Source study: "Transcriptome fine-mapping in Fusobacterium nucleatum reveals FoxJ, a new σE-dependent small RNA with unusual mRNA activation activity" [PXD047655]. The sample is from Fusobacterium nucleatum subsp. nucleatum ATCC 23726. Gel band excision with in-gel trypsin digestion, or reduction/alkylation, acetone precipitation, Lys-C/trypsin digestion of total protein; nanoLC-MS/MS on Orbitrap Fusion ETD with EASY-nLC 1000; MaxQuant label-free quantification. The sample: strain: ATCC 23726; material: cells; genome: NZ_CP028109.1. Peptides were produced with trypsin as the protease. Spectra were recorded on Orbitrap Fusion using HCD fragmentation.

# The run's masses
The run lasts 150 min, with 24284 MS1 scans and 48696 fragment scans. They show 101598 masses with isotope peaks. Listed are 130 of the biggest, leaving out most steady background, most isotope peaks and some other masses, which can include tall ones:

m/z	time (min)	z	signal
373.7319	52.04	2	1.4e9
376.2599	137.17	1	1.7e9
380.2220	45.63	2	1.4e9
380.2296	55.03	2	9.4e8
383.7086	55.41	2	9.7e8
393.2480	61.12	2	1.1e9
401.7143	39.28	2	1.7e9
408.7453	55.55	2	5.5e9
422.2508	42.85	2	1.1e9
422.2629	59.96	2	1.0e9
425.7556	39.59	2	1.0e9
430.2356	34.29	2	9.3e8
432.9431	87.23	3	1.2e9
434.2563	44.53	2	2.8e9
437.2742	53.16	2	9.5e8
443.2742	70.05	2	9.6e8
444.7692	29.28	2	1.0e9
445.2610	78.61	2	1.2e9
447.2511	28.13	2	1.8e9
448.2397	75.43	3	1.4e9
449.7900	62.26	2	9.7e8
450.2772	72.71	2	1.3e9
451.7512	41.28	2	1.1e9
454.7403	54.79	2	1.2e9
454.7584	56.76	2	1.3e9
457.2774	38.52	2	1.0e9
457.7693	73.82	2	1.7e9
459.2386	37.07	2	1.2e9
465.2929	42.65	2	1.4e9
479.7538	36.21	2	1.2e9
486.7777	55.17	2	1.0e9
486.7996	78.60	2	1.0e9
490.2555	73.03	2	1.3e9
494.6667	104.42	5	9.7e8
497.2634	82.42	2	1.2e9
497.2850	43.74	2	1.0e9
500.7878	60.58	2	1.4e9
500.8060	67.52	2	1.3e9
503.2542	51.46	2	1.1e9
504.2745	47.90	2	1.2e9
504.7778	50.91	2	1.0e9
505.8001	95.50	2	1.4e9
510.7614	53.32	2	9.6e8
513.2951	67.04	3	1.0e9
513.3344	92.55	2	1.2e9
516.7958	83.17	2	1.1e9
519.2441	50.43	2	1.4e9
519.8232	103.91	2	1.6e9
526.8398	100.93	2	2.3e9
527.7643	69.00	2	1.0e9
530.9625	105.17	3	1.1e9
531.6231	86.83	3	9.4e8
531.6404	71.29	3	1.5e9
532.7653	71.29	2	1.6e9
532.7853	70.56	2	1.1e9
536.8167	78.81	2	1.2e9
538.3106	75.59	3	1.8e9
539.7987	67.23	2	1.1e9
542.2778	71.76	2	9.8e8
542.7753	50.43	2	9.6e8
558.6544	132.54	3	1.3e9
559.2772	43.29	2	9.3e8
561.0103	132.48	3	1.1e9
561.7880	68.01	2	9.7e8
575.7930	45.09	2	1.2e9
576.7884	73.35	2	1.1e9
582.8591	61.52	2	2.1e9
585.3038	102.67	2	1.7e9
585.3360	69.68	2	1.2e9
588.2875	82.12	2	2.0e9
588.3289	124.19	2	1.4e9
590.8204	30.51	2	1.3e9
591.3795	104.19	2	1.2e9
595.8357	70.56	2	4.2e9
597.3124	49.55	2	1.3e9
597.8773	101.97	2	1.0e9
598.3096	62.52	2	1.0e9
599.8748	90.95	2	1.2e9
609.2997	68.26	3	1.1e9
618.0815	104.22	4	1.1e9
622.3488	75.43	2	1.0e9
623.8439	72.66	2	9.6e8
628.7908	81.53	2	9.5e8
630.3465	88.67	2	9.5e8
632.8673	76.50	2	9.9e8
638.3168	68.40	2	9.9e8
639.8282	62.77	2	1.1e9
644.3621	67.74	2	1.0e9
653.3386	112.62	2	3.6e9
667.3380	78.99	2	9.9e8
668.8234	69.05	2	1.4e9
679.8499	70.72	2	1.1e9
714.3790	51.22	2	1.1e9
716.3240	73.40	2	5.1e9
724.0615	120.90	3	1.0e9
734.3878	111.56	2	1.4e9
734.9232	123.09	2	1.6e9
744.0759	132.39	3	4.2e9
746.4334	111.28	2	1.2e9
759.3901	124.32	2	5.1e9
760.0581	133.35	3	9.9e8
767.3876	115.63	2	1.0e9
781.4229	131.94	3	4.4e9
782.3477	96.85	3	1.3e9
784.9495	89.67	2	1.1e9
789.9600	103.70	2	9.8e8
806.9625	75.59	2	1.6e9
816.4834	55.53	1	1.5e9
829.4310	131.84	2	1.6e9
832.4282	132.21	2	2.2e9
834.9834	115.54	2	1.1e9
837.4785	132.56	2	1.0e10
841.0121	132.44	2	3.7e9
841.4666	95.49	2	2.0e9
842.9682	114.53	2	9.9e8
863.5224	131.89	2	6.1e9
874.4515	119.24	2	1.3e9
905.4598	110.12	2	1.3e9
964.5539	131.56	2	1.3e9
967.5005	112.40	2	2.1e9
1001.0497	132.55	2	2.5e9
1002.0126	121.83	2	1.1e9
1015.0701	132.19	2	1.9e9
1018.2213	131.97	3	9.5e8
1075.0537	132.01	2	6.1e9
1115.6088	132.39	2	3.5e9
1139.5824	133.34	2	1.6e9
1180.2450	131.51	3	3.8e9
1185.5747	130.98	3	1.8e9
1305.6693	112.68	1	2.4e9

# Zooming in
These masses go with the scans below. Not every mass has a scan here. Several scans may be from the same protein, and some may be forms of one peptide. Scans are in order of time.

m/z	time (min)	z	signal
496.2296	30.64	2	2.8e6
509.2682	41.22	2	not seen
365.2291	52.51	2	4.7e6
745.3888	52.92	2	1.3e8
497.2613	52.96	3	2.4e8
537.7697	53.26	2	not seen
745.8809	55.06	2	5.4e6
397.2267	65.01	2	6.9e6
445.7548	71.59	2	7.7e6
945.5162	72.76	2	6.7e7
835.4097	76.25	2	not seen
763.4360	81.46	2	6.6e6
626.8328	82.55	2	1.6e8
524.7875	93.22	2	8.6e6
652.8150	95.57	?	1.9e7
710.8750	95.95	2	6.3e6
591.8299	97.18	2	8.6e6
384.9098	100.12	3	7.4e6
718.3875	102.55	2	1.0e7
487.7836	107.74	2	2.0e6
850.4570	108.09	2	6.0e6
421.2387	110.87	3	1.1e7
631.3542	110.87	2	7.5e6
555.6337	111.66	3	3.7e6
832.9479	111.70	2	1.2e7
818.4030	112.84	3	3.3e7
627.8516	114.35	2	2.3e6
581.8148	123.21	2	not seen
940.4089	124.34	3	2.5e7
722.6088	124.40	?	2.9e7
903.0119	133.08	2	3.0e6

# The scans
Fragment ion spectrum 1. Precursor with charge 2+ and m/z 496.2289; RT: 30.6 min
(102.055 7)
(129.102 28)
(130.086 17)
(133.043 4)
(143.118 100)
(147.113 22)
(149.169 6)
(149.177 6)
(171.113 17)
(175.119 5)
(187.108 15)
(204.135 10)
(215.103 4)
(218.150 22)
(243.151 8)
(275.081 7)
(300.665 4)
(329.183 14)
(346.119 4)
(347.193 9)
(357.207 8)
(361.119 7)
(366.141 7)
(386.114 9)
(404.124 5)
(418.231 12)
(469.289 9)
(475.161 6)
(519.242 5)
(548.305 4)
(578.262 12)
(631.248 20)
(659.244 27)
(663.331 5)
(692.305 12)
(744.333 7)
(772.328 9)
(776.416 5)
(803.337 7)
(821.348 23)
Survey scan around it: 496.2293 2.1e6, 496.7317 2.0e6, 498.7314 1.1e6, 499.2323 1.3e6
Potential peptides:
1. GIENC(cam)AEAK	near certain
From: tRNA-dihydrouridine synthase (nifR, D5RBP9)
Peaks accounted for: E immonium 102.055, y1-H2O+ 129.102, y1-NH3+ 130.086, C(cam) immonium 133.043, a2+ 143.118, y1+ 147.113, b2+ 171.113, y2+ 218.150, internal NC(cam) 275.081, y3-H2O+ 329.183, internal NC(cam)A 346.119, y3+ 347.193, internal C(cam)AE 361.119, internal ENC(cam)-H2O 386.114, internal ENC(cam) 404.124, y4+ 418.231, internal ENC(cam)A 475.161, y5+ 578.262, y6+ 692.305, y7-H2O+ 803.337, y7+ 821.348

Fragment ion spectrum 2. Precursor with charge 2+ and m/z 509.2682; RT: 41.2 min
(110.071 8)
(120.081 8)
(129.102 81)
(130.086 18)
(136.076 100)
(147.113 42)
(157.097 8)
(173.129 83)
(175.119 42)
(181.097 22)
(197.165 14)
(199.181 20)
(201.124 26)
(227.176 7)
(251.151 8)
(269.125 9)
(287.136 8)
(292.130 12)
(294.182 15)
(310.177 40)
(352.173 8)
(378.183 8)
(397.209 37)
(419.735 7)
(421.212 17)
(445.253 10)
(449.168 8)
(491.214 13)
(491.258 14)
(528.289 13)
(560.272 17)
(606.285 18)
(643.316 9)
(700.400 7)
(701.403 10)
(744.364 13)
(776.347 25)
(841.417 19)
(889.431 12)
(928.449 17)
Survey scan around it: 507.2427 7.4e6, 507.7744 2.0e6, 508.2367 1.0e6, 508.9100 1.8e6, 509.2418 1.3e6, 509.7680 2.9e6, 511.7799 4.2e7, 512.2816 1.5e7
Potential peptides:
1. KITDYSYK	likely
2. KISEYSYK	long shot
From: arsenite-transporting ATPase (arsA, D5REL5), if the peptide is right
Fragments explained for the first candidate: y1-H2O+ 129.102, y1-NH3+ 130.086, Y immonium 136.076, y1+ 147.113, y2+ 310.177, y3+ 397.209, y4+ 560.272, y6+ 776.347, y7+ 889.431

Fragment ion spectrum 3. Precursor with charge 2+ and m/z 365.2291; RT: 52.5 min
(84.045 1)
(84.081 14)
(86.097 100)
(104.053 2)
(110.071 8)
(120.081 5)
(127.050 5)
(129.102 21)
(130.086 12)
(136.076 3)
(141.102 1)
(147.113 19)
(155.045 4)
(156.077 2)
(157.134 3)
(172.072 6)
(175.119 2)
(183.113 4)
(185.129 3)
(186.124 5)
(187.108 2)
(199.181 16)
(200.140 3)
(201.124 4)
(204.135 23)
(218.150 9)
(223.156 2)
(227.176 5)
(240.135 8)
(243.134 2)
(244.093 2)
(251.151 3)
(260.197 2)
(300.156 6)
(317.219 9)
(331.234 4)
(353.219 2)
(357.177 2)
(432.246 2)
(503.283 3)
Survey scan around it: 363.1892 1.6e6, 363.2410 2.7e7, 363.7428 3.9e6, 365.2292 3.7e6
Potential peptides:
1. LIADIGK	near certain
From: Uncharacterized protein (HMPREF0397_0997, D5RCR2)
Peaks accounted for: K-NH3 immonium 84.081, L/I immonium 86.097, y1-H2O+ 129.102, y1-NH3+ 130.086, y1+ 147.113, internal IA-CO 157.134, internal IA 185.129, y2-H2O+ 186.124, y2-NH3+ 187.108, a2+ 199.181, y2+ 204.135, b2+ 227.176, internal IAD 300.156, y3+ 317.219, internal ADIG 357.177, y4+ 432.246, y5+ 503.283

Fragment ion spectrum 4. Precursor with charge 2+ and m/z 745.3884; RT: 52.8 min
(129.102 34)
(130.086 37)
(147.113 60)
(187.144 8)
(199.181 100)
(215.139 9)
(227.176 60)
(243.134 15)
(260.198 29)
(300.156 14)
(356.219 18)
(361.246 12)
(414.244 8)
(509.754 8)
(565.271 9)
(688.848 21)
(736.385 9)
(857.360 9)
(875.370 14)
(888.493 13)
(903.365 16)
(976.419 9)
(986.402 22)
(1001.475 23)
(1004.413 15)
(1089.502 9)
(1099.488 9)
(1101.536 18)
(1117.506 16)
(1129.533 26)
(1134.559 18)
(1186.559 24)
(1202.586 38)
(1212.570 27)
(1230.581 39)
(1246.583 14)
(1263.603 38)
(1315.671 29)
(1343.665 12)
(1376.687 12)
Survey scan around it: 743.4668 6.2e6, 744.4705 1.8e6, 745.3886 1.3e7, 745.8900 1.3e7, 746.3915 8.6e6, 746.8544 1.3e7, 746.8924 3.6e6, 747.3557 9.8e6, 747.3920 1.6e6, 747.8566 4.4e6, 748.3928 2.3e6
Potential peptides:
1. ILEMDRENQTIK	near certain
From: 3-hydroxyacyl-[acyl-carrier-protein] dehydratase FabZ (fabZ, D5RAK3)
Peaks accounted for: y1-H2O+ 129.102, y1-NH3+ 130.086, y1+ 147.113, internal TI-CO 187.144, a2+ 199.181, internal TI 215.139, b2+ 227.176, internal LE 243.134, y2+ 260.198, b3+ 356.219, y3+ 361.246, b9++ 565.271, y11++ 688.848, p-H2O++ 736.385, y7+ 888.493, b8+ 1001.475, a9+ 1101.536, b9+ 1129.533, y9+ 1134.559, a10+ 1202.586, b10-H2O+ 1212.570, b10+ 1230.581, y10-NH3+ 1246.583, y10+ 1263.603, a11+ 1315.671, b11+ 1343.665, y11+ 1376.687

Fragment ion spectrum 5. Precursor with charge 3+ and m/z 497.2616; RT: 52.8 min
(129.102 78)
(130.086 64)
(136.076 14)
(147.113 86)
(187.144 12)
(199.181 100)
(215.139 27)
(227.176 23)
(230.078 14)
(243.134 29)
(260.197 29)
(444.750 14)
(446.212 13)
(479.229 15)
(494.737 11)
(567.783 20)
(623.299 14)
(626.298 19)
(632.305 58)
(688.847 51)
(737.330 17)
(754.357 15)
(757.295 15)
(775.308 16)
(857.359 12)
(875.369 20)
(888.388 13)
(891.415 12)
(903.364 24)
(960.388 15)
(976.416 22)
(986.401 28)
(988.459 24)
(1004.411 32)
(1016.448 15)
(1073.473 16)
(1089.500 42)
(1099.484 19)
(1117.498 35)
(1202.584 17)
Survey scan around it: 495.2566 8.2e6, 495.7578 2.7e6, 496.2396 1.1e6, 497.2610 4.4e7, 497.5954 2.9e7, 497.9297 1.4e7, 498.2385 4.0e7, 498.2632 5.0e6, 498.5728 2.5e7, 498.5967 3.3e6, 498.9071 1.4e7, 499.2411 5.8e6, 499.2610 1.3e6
The same neutral mass as scan 4, at another charge and at about the same time. Shared peaks include that scan's b2+, y1+, y2+ and y11++.
Potential peptides:
1. ILEMDRENQTIK	near certain
From: 3-hydroxyacyl-[acyl-carrier-protein] dehydratase FabZ (fabZ, D5RAK3)
Peaks accounted for: y1-H2O+ 129.102, y1-NH3+ 130.086, y1+ 147.113, internal TI-CO 187.144, a2+ 199.181, internal TI 215.139, b2+ 227.176, internal LE 243.134, y2+ 260.197, y7++ 444.750, y9++ 567.783, y10-H2O++ 623.299, y10++ 632.305, y11++ 688.847
Further peaks fit a co-eluting peptide: KNDFPHQFSGGMK (3+, m/z 498.24): y5+ 479.229, y6+ 626.298, y7+ 754.357, y8+ 891.415

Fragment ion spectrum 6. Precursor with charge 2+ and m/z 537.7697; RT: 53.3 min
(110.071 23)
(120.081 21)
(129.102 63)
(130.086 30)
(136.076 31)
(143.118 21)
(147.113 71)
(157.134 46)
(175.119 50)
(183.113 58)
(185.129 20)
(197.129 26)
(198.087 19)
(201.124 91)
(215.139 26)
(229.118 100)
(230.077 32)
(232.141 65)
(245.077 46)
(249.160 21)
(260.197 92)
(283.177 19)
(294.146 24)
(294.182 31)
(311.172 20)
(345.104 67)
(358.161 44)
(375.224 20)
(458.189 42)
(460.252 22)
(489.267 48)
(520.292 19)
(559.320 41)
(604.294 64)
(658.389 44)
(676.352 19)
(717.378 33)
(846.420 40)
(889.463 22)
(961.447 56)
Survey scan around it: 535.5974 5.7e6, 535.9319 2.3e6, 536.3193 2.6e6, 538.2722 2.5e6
Potential peptides:
1. LDEIDNDIK	near certain
From: Uncharacterized protein (HMPREF0397_0997, D5RCR2)
Peaks accounted for: y1-H2O+ 129.102, y1-NH3+ 130.086, y1+ 147.113, a2+ 201.124, b2+ 229.118, internal DN 230.077, internal DE 245.077, y2+ 260.197, internal DND 345.104, b3+ 358.161, y3+ 375.224, internal IDND 458.189, y4+ 489.267, y5+ 604.294, y6+ 717.378, y7+ 846.420, y8+ 961.447

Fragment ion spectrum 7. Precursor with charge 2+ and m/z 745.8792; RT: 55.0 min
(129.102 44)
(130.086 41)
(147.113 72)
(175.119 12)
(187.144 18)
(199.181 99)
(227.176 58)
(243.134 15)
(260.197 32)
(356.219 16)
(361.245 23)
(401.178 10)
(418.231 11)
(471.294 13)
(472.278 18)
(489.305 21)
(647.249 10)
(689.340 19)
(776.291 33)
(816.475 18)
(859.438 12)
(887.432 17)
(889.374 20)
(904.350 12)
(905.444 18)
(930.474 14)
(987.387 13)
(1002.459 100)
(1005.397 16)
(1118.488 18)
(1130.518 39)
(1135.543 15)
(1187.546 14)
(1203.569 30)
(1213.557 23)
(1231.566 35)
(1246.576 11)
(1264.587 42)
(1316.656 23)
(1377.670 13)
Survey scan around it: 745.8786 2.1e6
Against scan 5, the neutral mass is about 0.98 Da heavier. Shared peaks include that scan's b2+, y1+ and y2+. Shifted by that mass, divided by the ion's charge: scan 5's y11++ to 689.340.
Potential peptides:
1. ILEMDREN(deam)QTIK	near certain
From: 3-hydroxyacyl-[acyl-carrier-protein] dehydratase FabZ (fabZ, D5RAK3)
Peaks accounted for: y1-H2O+ 129.102, y1-NH3+ 130.086, y1+ 147.113, a2+ 199.181, b2+ 227.176, internal LE 243.134, y2+ 260.197, b3+ 356.219, y3+ 361.245, internal DRE 401.178, y4-H2O+ 471.294, y4-NH3+ 472.278, y4+ 489.305, y11++ 689.340, a7+ 859.438, b7+ 887.432, b8+ 1002.459, b9+ 1130.518, y9+ 1135.543, a10+ 1203.569, b10-H2O+ 1213.557, b10+ 1231.566, y10-H2O+ 1246.576, y10+ 1264.587, y11+ 1377.670

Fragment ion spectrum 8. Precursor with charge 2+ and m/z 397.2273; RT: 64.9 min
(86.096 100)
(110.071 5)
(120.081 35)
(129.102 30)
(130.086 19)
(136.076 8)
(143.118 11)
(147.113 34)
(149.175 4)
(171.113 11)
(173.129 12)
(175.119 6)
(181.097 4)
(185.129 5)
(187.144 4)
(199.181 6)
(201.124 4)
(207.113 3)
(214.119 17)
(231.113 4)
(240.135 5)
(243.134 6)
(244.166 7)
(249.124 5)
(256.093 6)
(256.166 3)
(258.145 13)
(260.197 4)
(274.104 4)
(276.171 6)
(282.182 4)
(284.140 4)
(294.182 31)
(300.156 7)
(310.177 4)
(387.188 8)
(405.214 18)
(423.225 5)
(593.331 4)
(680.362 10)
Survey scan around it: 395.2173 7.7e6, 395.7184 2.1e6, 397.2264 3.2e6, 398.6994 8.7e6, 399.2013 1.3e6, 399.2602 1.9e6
Potential peptides:
1. LSGIEFK	near certain
From: Uncharacterized protein (HMPREF0397_0997, D5RCR2)
Peaks accounted for: L/I immonium 86.096, F immonium 120.081, y1-H2O+ 129.102, y1-NH3+ 130.086, internal GI-CO 143.118, y1+ 147.113, internal GI 171.113, a2+ 173.129, b2+ 201.124, b3-H2O+ 240.135, internal IE 243.134, b3+ 258.145, y2-H2O+ 276.171, y2+ 294.182, internal GIE 300.156, internal SGIE 387.188, y3-H2O+ 405.214, y3+ 423.225, y5+ 593.331, y6+ 680.362

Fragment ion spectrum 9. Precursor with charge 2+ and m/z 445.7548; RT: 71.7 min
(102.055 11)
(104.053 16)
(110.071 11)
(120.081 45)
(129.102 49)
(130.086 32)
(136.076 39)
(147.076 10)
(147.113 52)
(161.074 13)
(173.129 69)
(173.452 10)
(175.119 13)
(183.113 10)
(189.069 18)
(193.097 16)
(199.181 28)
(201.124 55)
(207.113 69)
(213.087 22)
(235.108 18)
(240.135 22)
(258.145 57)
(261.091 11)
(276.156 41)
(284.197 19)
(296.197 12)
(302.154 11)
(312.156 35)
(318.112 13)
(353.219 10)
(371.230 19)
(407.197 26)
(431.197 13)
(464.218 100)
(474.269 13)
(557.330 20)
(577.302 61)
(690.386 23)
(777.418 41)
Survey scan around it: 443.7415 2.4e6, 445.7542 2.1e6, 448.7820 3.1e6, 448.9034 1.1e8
Potential peptides:
1. ISIIGMEK	near certain
From: Uncharacterized protein (HMPREF0397_0997, D5RCR2)
Peaks accounted for: E immonium 102.055, M immonium 104.053, y1-H2O+ 129.102, y1-NH3+ 130.086, y1+ 147.113, internal GM-CO 161.074, a2+ 173.129, b2-H2O+ 183.113, internal GM 189.069, b2+ 201.124, y2-H2O+ 258.145, internal ME 261.091, y2+ 276.156, internal IIG 284.197, b3-H2O+ 296.197, internal IGM 302.154, internal GME 318.112, internal SIIG 371.230, y3+ 407.197, internal IGME 431.197, y4+ 464.218, y5+ 577.302, y6+ 690.386, y7+ 777.418

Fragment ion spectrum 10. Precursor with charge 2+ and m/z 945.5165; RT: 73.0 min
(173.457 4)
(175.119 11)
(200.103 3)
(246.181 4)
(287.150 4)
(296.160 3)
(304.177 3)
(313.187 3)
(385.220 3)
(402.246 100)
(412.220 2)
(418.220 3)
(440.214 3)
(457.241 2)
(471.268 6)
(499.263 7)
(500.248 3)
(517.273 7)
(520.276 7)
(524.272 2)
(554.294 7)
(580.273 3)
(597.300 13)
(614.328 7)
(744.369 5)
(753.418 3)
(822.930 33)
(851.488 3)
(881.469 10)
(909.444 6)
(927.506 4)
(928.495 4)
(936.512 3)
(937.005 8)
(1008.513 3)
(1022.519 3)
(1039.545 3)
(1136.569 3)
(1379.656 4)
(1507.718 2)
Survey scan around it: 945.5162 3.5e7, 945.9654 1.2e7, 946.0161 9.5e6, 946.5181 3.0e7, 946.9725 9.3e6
Potential peptides:
1. FRNPVRPGDTLIYDVK	very likely
From: 3-hydroxyacyl-[acyl-carrier-protein] dehydratase FabZ (fabZ, D5RAK3)
Peaks accounted for: y2+ 246.181, b2-NH3+ 287.150, b2+ 304.177, b3+ 418.220, b9++ 520.276, y4+ 524.272, b6-NH3+ 753.418, b14++ 822.930, y7+ 851.488, p-H2O++ 936.512, p-NH3++ 937.005, b9-NH3+ 1022.519, b9+ 1039.545
Further peaks fit a co-eluting peptide: QALAQNEQVYNELSQR (2+, m/z 945.97): y1+ 175.119, b2+ 200.103, b3+ 313.187, y7+ 909.444, y8+ 1008.513, y9+ 1136.569, y11+ 1379.656, y12+ 1507.718

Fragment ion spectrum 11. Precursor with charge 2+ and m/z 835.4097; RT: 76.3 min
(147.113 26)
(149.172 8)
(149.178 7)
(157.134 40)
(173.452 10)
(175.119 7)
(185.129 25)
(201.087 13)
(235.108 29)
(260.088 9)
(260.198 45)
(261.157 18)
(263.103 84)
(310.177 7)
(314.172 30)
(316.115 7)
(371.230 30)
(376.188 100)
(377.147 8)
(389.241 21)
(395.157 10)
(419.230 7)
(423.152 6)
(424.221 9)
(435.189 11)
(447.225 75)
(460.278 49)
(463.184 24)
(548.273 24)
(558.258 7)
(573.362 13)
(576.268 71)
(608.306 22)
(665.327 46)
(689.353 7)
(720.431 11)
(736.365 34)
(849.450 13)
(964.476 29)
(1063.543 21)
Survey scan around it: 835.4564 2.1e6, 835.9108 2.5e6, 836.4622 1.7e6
Potential peptides:
1. ALSDGYVDIAGPSYNK	near certain
From: Uncharacterized protein (HMPREF0397_0997, D5RCR2)
Peaks accounted for: y1+ 147.113, a2+ 157.134, b2+ 185.129, internal SDG 260.088, y2+ 261.157, internal SDGY 423.152, y3+ 424.221, internal DGYV 435.189, y5+ 608.306, y6+ 665.327, y7+ 736.365, y8+ 849.450, y9+ 964.476, y10+ 1063.543

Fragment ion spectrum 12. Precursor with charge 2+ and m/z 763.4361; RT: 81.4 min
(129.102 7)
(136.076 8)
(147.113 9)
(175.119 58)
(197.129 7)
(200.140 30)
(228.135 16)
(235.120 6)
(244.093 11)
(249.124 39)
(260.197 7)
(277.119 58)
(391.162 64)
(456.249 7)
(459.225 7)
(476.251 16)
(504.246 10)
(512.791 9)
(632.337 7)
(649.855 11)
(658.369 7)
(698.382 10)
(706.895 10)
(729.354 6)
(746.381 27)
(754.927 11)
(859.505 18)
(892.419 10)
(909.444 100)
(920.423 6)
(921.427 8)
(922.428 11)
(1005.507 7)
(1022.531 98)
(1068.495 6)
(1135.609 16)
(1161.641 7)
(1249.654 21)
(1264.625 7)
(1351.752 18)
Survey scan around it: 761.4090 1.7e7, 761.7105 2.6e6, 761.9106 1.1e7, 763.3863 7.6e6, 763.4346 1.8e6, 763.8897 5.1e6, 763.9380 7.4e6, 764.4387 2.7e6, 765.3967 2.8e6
Potential peptides:
1. IPHRYPFLLVDR	near certain
From: 3-hydroxyacyl-[acyl-carrier-protein] dehydratase FabZ (fabZ, D5RAK3)
Peaks accounted for: Y immonium 136.076, y1+ 175.119, b7++ 456.249, b8++ 512.791, y10-NH3++ 649.855, y10++ 658.369, y11-NH3++ 698.382, y11++ 706.895, p-NH3++ 754.927, y7+ 859.505, y9-NH3+ 1161.641, b11+ 1351.752
Further peaks fit a co-eluting peptide: FENIIYNNTLER (2+, m/z 763.39): b2+ 277.119, b3+ 391.162, b4+ 504.246, y5+ 632.337, y6+ 746.381, y7+ 909.444, y8+ 1022.531, y9+ 1135.609, y10+ 1249.654

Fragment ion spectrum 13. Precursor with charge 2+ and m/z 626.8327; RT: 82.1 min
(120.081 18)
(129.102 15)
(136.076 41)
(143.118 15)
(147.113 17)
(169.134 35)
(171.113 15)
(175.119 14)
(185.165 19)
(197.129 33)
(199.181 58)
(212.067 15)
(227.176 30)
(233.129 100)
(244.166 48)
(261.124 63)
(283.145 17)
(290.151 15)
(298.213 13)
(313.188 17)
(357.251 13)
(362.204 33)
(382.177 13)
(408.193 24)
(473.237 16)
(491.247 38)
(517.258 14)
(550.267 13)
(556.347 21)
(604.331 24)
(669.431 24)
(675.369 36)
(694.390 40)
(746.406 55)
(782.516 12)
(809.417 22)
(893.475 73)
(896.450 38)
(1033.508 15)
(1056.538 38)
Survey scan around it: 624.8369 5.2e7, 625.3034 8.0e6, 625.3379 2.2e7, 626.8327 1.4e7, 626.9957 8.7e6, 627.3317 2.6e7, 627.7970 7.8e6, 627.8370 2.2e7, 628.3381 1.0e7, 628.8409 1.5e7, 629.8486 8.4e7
Potential peptides:
1. VPYFAAIENTK	near certain
From: 3-hydroxyacyl-[acyl-carrier-protein] dehydratase FabZ (fabZ, D5RAK3)
Peaks accounted for: F immonium 120.081, y1-H2O+ 129.102, Y immonium 136.076, y1+ 147.113, a2+ 169.134, b2+ 197.129, internal FAA 290.151, y3+ 362.204, internal YFA 382.177, internal PYF 408.193, y4-H2O+ 473.237, y4+ 491.247, internal PYFAA 550.267, y5+ 604.331, y6+ 675.369, y7+ 746.406, y8+ 893.475, y9+ 1056.538

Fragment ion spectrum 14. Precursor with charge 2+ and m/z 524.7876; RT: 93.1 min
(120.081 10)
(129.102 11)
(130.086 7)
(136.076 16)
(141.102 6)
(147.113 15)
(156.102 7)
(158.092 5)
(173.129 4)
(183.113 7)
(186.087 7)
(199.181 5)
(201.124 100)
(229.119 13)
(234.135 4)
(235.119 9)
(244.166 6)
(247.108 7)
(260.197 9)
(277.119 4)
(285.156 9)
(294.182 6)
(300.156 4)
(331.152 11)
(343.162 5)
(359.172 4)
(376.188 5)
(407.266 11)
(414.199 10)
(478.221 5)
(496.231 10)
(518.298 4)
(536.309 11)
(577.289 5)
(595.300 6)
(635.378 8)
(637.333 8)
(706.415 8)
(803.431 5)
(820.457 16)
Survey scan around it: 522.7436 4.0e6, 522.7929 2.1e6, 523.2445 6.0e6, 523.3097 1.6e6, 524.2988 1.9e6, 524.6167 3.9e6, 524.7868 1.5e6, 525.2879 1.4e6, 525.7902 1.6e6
Potential peptides:
1. DINAVEFLK	near certain
From: DUF4253 domain-containing protein (HMPREF0397_0221, D5RAI6)
Peaks accounted for: F immonium 120.081, y1-H2O+ 129.102, y1-NH3+ 130.086, y1+ 147.113, internal NA-CO 158.092, internal NA 186.087, a2+ 201.124, b2+ 229.119, y2+ 260.197, internal EF 277.119, internal NAV 285.156, internal AVE 300.156, b3+ 343.162, internal VEF 376.188, y3+ 407.266, b4+ 414.199, y4-H2O+ 518.298, y4+ 536.309, y5+ 635.378, y6+ 706.415, y7-NH3+ 803.431, y7+ 820.457

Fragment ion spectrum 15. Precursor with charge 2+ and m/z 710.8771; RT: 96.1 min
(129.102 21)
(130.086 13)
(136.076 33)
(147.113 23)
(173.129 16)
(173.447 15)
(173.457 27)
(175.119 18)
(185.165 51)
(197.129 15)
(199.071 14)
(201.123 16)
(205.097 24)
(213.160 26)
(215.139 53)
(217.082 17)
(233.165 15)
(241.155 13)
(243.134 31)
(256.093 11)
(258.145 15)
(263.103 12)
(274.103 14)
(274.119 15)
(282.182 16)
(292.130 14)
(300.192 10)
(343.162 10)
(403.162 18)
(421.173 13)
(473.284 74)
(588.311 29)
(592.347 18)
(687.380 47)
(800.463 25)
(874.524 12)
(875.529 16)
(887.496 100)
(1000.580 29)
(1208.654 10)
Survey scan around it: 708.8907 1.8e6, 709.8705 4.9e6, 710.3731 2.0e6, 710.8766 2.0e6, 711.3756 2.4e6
Potential peptides:
1. FGSEISIVDGALGR	near certain
From: Uncharacterized protein (HMPREF0397_0997, D5RCR2)
Peaks accounted for: internal IS-CO 173.129, y1+ 175.119, internal IV-CO 185.165, internal SE-H2O 199.071, internal IS 201.123, b2+ 205.097, internal IV 213.160, internal EI-CO 215.139, internal SE 217.082, internal EI 243.134, internal GSE-H2O 256.093, internal GSE 274.103, b3-H2O+ 274.119, internal SIV-H2O 282.182, b3+ 292.130, internal SIV 300.192, internal VDGA 343.162, b4-H2O+ 403.162, b4+ 421.173, y5+ 473.284, y6+ 588.311, y7+ 687.380, y8+ 800.463, y9+ 887.496, y10+ 1000.580

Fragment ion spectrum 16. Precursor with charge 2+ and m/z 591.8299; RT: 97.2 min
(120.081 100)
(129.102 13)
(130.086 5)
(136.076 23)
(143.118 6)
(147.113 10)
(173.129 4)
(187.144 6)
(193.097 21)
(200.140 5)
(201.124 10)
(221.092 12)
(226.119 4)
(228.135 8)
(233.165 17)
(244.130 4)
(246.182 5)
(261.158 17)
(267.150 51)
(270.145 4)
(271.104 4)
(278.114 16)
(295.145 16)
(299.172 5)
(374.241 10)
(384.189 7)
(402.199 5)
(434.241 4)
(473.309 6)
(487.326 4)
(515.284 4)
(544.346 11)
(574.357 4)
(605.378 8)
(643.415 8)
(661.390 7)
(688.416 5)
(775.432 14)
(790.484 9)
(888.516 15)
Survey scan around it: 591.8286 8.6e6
Potential peptides:
1. FFLNSSLLNK	near certain
From: Uncharacterized protein (HMPREF0397_0997, D5RCR2)
Peaks accounted for: F immonium 120.081, y1-H2O+ 129.102, y1-NH3+ 130.086, y1+ 147.113, internal SL-CO 173.129, internal LN-CO 200.140, internal SL 201.124, internal LN 228.135, y2-NH3+ 244.130, y2+ 261.158, a2+ 267.150, b2+ 295.145, y3+ 374.241, internal LNSS 402.199, y4+ 487.326, y5+ 574.357, y6+ 661.390, y7+ 775.432, y8+ 888.516

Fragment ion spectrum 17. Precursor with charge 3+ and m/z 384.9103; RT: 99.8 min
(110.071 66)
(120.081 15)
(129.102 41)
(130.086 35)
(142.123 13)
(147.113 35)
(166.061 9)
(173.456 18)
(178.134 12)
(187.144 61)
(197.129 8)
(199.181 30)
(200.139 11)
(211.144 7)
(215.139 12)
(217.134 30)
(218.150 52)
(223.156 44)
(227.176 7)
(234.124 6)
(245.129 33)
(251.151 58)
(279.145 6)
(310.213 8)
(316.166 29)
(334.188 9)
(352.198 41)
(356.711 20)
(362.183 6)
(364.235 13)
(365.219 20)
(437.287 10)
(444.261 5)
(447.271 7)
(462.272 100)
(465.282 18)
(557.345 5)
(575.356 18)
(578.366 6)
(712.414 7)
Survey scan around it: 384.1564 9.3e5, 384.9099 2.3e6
Potential peptides:
1. ILTIHLPFAK	near certain
From: arsenite-transporting ATPase (arsA, D5REL5)
Peaks accounted for: H immonium 110.071, F immonium 120.081, y1-H2O+ 129.102, y1-NH3+ 130.086, y1+ 147.113, internal LT-CO 187.144, internal LT-H2O 197.129, a2+ 199.181, y2-H2O+ 200.139, internal LP 211.144, internal LT 215.139, internal PF-CO 217.134, y2+ 218.150, internal IH-CO 223.156, b2+ 227.176, internal PF 245.129, internal IH 251.151, b3-H2O+ 310.213, internal PFA 316.166, internal TIH-H2O 334.188, internal TIH 352.198, y6++ 356.711, internal IHL 364.235, y3+ 365.219, y4-H2O+ 444.261, y4+ 462.272, internal LTIH 465.282, y5+ 575.356, b5+ 578.366, y6+ 712.414

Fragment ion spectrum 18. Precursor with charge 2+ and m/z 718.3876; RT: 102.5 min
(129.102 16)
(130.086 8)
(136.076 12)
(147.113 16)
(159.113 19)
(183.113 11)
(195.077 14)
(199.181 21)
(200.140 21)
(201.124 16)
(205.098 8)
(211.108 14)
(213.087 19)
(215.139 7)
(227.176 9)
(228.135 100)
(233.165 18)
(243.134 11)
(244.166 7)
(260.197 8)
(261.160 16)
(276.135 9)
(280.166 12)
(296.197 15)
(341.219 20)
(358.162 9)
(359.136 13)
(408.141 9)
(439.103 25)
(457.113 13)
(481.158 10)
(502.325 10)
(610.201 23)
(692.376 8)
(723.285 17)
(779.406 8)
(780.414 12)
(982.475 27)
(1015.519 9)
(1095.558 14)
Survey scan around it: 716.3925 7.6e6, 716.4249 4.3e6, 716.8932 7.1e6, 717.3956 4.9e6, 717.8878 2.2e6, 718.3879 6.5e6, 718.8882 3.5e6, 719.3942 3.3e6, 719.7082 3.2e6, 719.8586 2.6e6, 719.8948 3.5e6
Potential peptides:
1. INIISDYDEIIK	near certain
From: tRNA-dihydrouridine synthase (nifR, D5RBP9)
Peaks accounted for: y1-H2O+ 129.102, y1-NH3+ 130.086, Y immonium 136.076, y1+ 147.113, internal IS-H2O 183.113, internal II-CO 199.181, a2+ 200.140, internal IS 201.124, b2-NH3+ 211.108, internal EI-CO 215.139, internal II 227.176, b2+ 228.135, internal EI 243.134, y2+ 260.197, b3+ 341.219, internal DEI 358.162, internal YDE 408.141, internal SDYD 481.158, y4+ 502.325, y6+ 780.414, y8+ 982.475, y9+ 1095.558

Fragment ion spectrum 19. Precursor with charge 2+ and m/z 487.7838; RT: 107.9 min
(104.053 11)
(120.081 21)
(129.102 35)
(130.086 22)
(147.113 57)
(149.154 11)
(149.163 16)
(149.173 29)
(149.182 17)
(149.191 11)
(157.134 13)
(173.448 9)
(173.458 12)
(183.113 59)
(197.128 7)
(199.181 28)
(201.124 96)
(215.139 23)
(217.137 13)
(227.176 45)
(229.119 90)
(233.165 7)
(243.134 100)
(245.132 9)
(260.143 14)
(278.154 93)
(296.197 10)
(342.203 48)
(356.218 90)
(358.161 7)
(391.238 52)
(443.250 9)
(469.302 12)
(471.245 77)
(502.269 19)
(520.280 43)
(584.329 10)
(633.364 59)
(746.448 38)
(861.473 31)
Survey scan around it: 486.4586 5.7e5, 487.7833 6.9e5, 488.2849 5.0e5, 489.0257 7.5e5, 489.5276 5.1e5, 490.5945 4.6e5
Potential peptides:
1. LDILEIMK	near certain
From: 3-hydroxyacyl-[acyl-carrier-protein] dehydratase FabZ (fabZ, D5RAK3)
Peaks accounted for: M immonium 104.053, y1-H2O+ 129.102, y1-NH3+ 130.086, y1+ 147.113, internal IL-CO 199.181, a2+ 201.124, internal LE-CO 215.139, internal IM-CO 217.137, internal IL 227.176, b2+ 229.119, internal LE 243.134, internal IM 245.132, y2-H2O+ 260.143, y2+ 278.154, b3+ 342.203, internal ILE 356.218, y3+ 391.238, internal ILEI 469.302, internal DILE 471.245, y4-H2O+ 502.269, y4+ 520.280, b5+ 584.329, y5+ 633.364, y6+ 746.448, y7+ 861.473

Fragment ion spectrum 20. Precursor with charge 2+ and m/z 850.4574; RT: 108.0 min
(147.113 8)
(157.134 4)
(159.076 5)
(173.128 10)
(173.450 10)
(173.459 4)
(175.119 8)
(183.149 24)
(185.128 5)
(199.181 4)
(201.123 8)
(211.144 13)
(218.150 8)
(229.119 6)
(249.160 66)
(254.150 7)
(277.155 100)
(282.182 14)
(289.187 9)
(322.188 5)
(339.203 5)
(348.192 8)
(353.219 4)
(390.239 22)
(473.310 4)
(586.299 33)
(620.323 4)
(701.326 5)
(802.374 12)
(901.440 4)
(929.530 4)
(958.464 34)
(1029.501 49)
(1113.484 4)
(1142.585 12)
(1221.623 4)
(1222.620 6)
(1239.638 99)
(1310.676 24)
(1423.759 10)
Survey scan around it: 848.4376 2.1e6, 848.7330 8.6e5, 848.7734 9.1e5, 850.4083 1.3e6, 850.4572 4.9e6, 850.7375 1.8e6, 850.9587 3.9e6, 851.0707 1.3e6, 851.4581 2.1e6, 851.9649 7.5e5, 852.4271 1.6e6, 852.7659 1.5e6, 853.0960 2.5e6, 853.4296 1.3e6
Potential peptides:
1. IYIAPIAGVTDYTFR	near certain
From: tRNA-dihydrouridine synthase (nifR, D5RBP9)
Peaks accounted for: internal IA-CO 157.134, internal VT-CO 173.128, y1+ 175.119, internal PI-CO 183.149, internal IA 185.128, internal VT 201.123, internal PI 211.144, a2+ 249.160, b2+ 277.155, internal IAP 282.182, y2+ 322.188, internal PIAG 339.203, internal YIA 348.192, internal APIA 353.219, b3+ 390.239, y4+ 586.299, y11++ 620.323, y5+ 701.326, y6+ 802.374, y7+ 901.440, y8+ 958.464, y9+ 1029.501, y10+ 1142.585, y11-H2O+ 1221.623, y11-NH3+ 1222.620, y11+ 1239.638, y12+ 1310.676, y13+ 1423.759

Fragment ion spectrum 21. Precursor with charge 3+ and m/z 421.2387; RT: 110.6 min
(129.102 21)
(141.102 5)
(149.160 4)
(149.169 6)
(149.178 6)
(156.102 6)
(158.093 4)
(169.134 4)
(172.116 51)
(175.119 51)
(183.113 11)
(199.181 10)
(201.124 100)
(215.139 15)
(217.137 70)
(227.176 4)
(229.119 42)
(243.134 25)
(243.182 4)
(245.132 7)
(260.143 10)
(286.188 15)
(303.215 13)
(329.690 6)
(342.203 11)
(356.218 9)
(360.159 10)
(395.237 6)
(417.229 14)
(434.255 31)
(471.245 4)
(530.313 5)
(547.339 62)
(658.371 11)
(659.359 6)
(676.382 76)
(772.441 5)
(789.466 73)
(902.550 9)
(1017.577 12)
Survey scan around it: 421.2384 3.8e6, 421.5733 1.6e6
Potential peptides:
1. MLDILEIMKR	near certain
From: 3-hydroxyacyl-[acyl-carrier-protein] dehydratase FabZ (fabZ, D5RAK3)
Peaks accounted for: y1-NH3+ 158.093, y1+ 175.119, internal IL-CO 199.181, internal LD-CO 201.124, internal LE-CO 215.139, a2+ 217.137, internal IL 227.176, internal LD 229.119, internal LE 243.134, b2+ 245.132, internal MK 260.143, y2-NH3+ 286.188, y2+ 303.215, y5-H2O++ 329.690, internal LDI 342.203, internal ILE 356.218, b3+ 360.159, y6++ 395.237, y3-NH3+ 417.229, y3+ 434.255, internal DILE 471.245, y4-NH3+ 530.313, y4+ 547.339, y5-H2O+ 658.371, y5-NH3+ 659.359, y5+ 676.382, y6-NH3+ 772.441, y6+ 789.466, y7+ 902.550, y8+ 1017.577

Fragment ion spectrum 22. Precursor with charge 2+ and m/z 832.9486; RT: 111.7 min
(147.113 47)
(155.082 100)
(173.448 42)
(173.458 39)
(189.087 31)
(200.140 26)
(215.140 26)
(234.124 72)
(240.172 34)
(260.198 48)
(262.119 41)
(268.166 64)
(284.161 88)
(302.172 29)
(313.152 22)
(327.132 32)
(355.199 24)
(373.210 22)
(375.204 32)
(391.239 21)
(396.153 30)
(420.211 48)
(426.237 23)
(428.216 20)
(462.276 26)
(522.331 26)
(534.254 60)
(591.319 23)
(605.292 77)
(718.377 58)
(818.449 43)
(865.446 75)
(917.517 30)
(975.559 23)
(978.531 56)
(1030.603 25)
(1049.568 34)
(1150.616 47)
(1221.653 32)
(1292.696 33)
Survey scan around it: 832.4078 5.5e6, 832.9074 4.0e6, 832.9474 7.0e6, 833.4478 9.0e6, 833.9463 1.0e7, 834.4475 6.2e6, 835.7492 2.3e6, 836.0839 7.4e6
Potential peptides:
1. TSIAAATALFLANSGEK	near certain
From: arsenite-transporting ATPase (arsA, D5REL5)
Peaks accounted for: y1+ 147.113, b2+ 189.087, b3-H2O+ 284.161, b3+ 302.172, b4-H2O+ 355.199, b4+ 373.210, y4+ 420.211, b5-H2O+ 426.237, y5+ 534.254, y6+ 605.292, y7+ 718.377, y8+ 865.446, y9+ 978.531, y10+ 1049.568, y11+ 1150.616, y12+ 1221.653, y13+ 1292.696
Further peaks fit a co-eluting peptide: ETNC(cam)ELVNIEAMLK (2+, m/z 832.41): y2+ 260.198, y3+ 391.239, y4+ 462.276, y5+ 591.319, y7+ 818.449, y8+ 917.517, y9+ 1030.603

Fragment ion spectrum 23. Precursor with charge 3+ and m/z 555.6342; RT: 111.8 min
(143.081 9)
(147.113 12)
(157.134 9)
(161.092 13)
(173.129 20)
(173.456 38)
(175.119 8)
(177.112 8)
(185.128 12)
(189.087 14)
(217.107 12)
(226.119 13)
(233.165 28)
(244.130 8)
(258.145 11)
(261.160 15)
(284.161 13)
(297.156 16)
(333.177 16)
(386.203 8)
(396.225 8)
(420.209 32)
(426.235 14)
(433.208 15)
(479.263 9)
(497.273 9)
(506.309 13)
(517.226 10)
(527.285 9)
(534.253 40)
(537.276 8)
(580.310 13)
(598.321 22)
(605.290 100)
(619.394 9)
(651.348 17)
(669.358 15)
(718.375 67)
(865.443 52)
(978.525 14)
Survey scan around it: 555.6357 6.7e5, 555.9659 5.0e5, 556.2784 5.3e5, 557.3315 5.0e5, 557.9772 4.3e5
The same neutral mass as scan 22, at another charge and at about the same time. Recurring here: that scan's b2+, y1+, y4+, y5+, y6+, y7+, y8+ and y9+.
Potential peptides:
1. TSIAAATALFLANSGEK	near certain
From: arsenite-transporting ATPase (arsA, D5REL5)
Peaks accounted for: internal AA 143.081, y1+ 147.113, internal IA-CO 157.134, a2+ 161.092, internal IA 185.128, b2+ 189.087, internal AAT-H2O 226.119, internal LF-CO 233.165, internal AAT 244.130, y2-H2O+ 258.145, internal LF 261.160, b3-H2O+ 284.161, y3+ 333.177, internal LANS 386.203, y4+ 420.209, b5-H2O+ 426.235, b6-H2O+ 497.273, y5-NH3+ 517.226, y5+ 534.253, b7-H2O+ 598.321, y6+ 605.290, b8-H2O+ 669.358, y7+ 718.375, y8+ 865.443, y9+ 978.525

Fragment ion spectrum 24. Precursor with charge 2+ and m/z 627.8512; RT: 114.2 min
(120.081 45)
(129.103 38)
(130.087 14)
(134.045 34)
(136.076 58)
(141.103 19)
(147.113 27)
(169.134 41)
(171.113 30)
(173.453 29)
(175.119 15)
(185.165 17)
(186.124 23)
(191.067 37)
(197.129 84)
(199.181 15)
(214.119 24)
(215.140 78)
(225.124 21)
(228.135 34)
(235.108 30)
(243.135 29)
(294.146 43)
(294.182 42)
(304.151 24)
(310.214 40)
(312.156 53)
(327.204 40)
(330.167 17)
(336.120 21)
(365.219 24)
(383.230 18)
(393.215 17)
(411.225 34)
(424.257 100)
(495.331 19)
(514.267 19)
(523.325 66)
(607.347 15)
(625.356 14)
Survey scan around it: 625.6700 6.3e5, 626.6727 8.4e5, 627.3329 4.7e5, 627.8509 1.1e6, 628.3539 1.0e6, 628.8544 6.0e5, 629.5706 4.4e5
Potential peptides:
1. EISVPVINVLGD	near certain
From: Uncharacterized protein (HMPREF0397_0997, D5RCR2)
Peaks accounted for: y1+ 134.045, y2+ 191.067, a2+ 215.140, b2-H2O+ 225.124, b2+ 243.135, y3+ 304.151, internal PVI 310.214, b3-H2O+ 312.156, internal VIN 327.204, b3+ 330.167, internal SVPV 383.230, b4-H2O+ 411.225, internal PVIN 424.257, internal PVINV 523.325, b6-H2O+ 607.347, b6+ 625.356

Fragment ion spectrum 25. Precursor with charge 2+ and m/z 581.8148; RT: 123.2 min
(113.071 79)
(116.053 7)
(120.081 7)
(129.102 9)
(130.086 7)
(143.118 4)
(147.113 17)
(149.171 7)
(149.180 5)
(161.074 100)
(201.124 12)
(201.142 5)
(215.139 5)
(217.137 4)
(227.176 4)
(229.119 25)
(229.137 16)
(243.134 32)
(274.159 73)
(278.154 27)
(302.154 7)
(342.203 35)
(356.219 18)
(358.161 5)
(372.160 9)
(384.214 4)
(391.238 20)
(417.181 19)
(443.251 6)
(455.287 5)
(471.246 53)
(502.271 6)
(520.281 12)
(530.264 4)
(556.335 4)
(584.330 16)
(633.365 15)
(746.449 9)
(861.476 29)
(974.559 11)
Against scan 19, this peptide measures about 188.06 Da heavier. Recurring here: that scan's y1+, y2+, y3+, y4+, y5+, y6+ and y7+. Moved by the same mass: that scan's b2+ to 417.181 (b3+ here), b3+ to 530.264 (b4+ here).
Potential peptides:
1. (cam)-MLDILEIMK	likely
2. M(cam)LDILEIMK	long shot
From: 3-hydroxyacyl-[acyl-carrier-protein] dehydratase FabZ (fabZ, D5RAK3)
Fragments explained for the first candidate: y1-H2O+ 129.102, y1-NH3+ 130.086, y1+ 147.113, a1+ 161.074, internal LD-CO 201.124, internal LE-CO 215.139, internal IL 227.176, internal LD 229.119, internal LE 243.134, a2+ 274.159, y2+ 278.154, b2+ 302.154, internal LDI 342.203, internal ILE 356.219, y3+ 391.238, b3+ 417.181, internal LDIL 455.287, internal DILE 471.246, y4-H2O+ 502.271, y4+ 520.281, b4+ 530.264, y5+ 633.365, y6+ 746.449, y7+ 861.476, y8+ 974.559

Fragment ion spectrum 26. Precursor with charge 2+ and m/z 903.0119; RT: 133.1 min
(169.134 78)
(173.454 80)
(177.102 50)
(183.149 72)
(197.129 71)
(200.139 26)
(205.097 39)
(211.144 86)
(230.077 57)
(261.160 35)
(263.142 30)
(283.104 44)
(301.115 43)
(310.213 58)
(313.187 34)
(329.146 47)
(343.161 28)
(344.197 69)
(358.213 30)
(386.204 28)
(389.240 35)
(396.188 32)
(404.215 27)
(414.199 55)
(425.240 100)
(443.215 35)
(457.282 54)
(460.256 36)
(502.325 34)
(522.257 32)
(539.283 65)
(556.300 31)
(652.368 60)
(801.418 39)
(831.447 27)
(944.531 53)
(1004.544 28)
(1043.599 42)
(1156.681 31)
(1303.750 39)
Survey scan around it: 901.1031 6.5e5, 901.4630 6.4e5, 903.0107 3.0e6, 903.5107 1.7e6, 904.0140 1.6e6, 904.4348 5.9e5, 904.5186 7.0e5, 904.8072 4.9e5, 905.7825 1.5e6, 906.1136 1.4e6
Potential peptides:
1. GFTPVFLVLDDVLLEK	near certain
From: DUF4253 domain-containing protein (HMPREF0397_0221, D5RAI6)
Peaks accounted for: a2+ 177.102, b2+ 205.097, internal PVF 344.197, y3+ 389.240, internal VLDD 443.215, internal PVFL 457.282, y4+ 502.325, y7+ 831.447, y8+ 944.531, y9+ 1043.599, y10+ 1156.681, y11+ 1303.750

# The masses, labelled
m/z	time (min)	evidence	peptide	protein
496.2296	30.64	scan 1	GIENC(cam)AEAK	nifR
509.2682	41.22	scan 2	KITDYSYK (uncertain)	arsA, if the peptide is right
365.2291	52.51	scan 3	LIADIGK	Uncharacterized protein (D5RCR2)
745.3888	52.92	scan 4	ILEMDRENQTIK	fabZ
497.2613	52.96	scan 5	ILEMDRENQTIK	fabZ
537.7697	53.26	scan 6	LDEIDNDIK	Uncharacterized protein (D5RCR2)
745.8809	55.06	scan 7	ILEMDREN(deam)QTIK	fabZ
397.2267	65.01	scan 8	LSGIEFK	Uncharacterized protein (D5RCR2)
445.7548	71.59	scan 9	ISIIGMEK	Uncharacterized protein (D5RCR2)
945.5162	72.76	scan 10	FRNPVRPGDTLIYDVK	fabZ
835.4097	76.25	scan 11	ALSDGYVDIAGPSYNK	Uncharacterized protein (D5RCR2)
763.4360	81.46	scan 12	IPHRYPFLLVDR	fabZ
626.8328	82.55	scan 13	VPYFAAIENTK	fabZ
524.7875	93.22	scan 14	DINAVEFLK	DUF4253 domain-containing protein (D5RAI6)
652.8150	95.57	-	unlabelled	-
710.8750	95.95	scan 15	FGSEISIVDGALGR	Uncharacterized protein (D5RCR2)
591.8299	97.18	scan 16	FFLNSSLLNK	Uncharacterized protein (D5RCR2)
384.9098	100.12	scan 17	ILTIHLPFAK	arsA
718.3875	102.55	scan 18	INIISDYDEIIK	nifR
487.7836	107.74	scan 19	LDILEIMK	fabZ
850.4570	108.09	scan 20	IYIAPIAGVTDYTFR	nifR
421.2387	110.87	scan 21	MLDILEIMKR	fabZ
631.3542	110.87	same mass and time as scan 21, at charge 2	MLDILEIMKR	fabZ
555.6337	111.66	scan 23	TSIAAATALFLANSGEK	arsA
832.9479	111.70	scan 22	TSIAAATALFLANSGEK	arsA
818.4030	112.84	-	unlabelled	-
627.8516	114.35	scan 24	EISVPVINVLGD	Uncharacterized protein (D5RCR2)
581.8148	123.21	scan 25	(cam)-MLDILEIMK (site uncertain)	fabZ
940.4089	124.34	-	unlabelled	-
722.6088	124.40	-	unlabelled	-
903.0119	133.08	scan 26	GFTPVFLVLDDVLLEK	DUF4253 domain-containing protein (D5RAI6)

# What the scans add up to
- Scans 1, 18 and 20: 3 peptides of tRNA-dihydrouridine synthase (nifR, D5RBP9). These scans cover residues 4-18, 279-287 and 290-301 of its 307 residues.
- Scans 3, 6, 8, 9, 11, 15, 16 and 24: 8 peptides of Uncharacterized protein (HMPREF0397_0997, D5RCR2). These scans cover residues 14-21, 32-38, 107-122, 134-147, 187-195, 275-284, 287-293 and 327-338 of its 338 residues.
- Scans 4, 5, 7, 10, 12, 13, 19, 21 and 25: 7 peptides of 3-hydroxyacyl-[acyl-carrier-protein] dehydratase FabZ (fabZ, D5RAK3). These scans cover residues 1-34 and 81-107 of its 141 residues.
- Scans 14 and 26: 2 peptides of DUF4253 domain-containing protein (HMPREF0397_0221, D5RAI6). These scans cover residues 41-56 and 82-90 of its 241 residues.
- Scans 17, 22 and 23: 2 peptides of arsenite-transporting ATPase (arsA, D5REL5). These scans cover residues 15-31 and 327-336 of its 388 residues. Scan 2 may belong here too.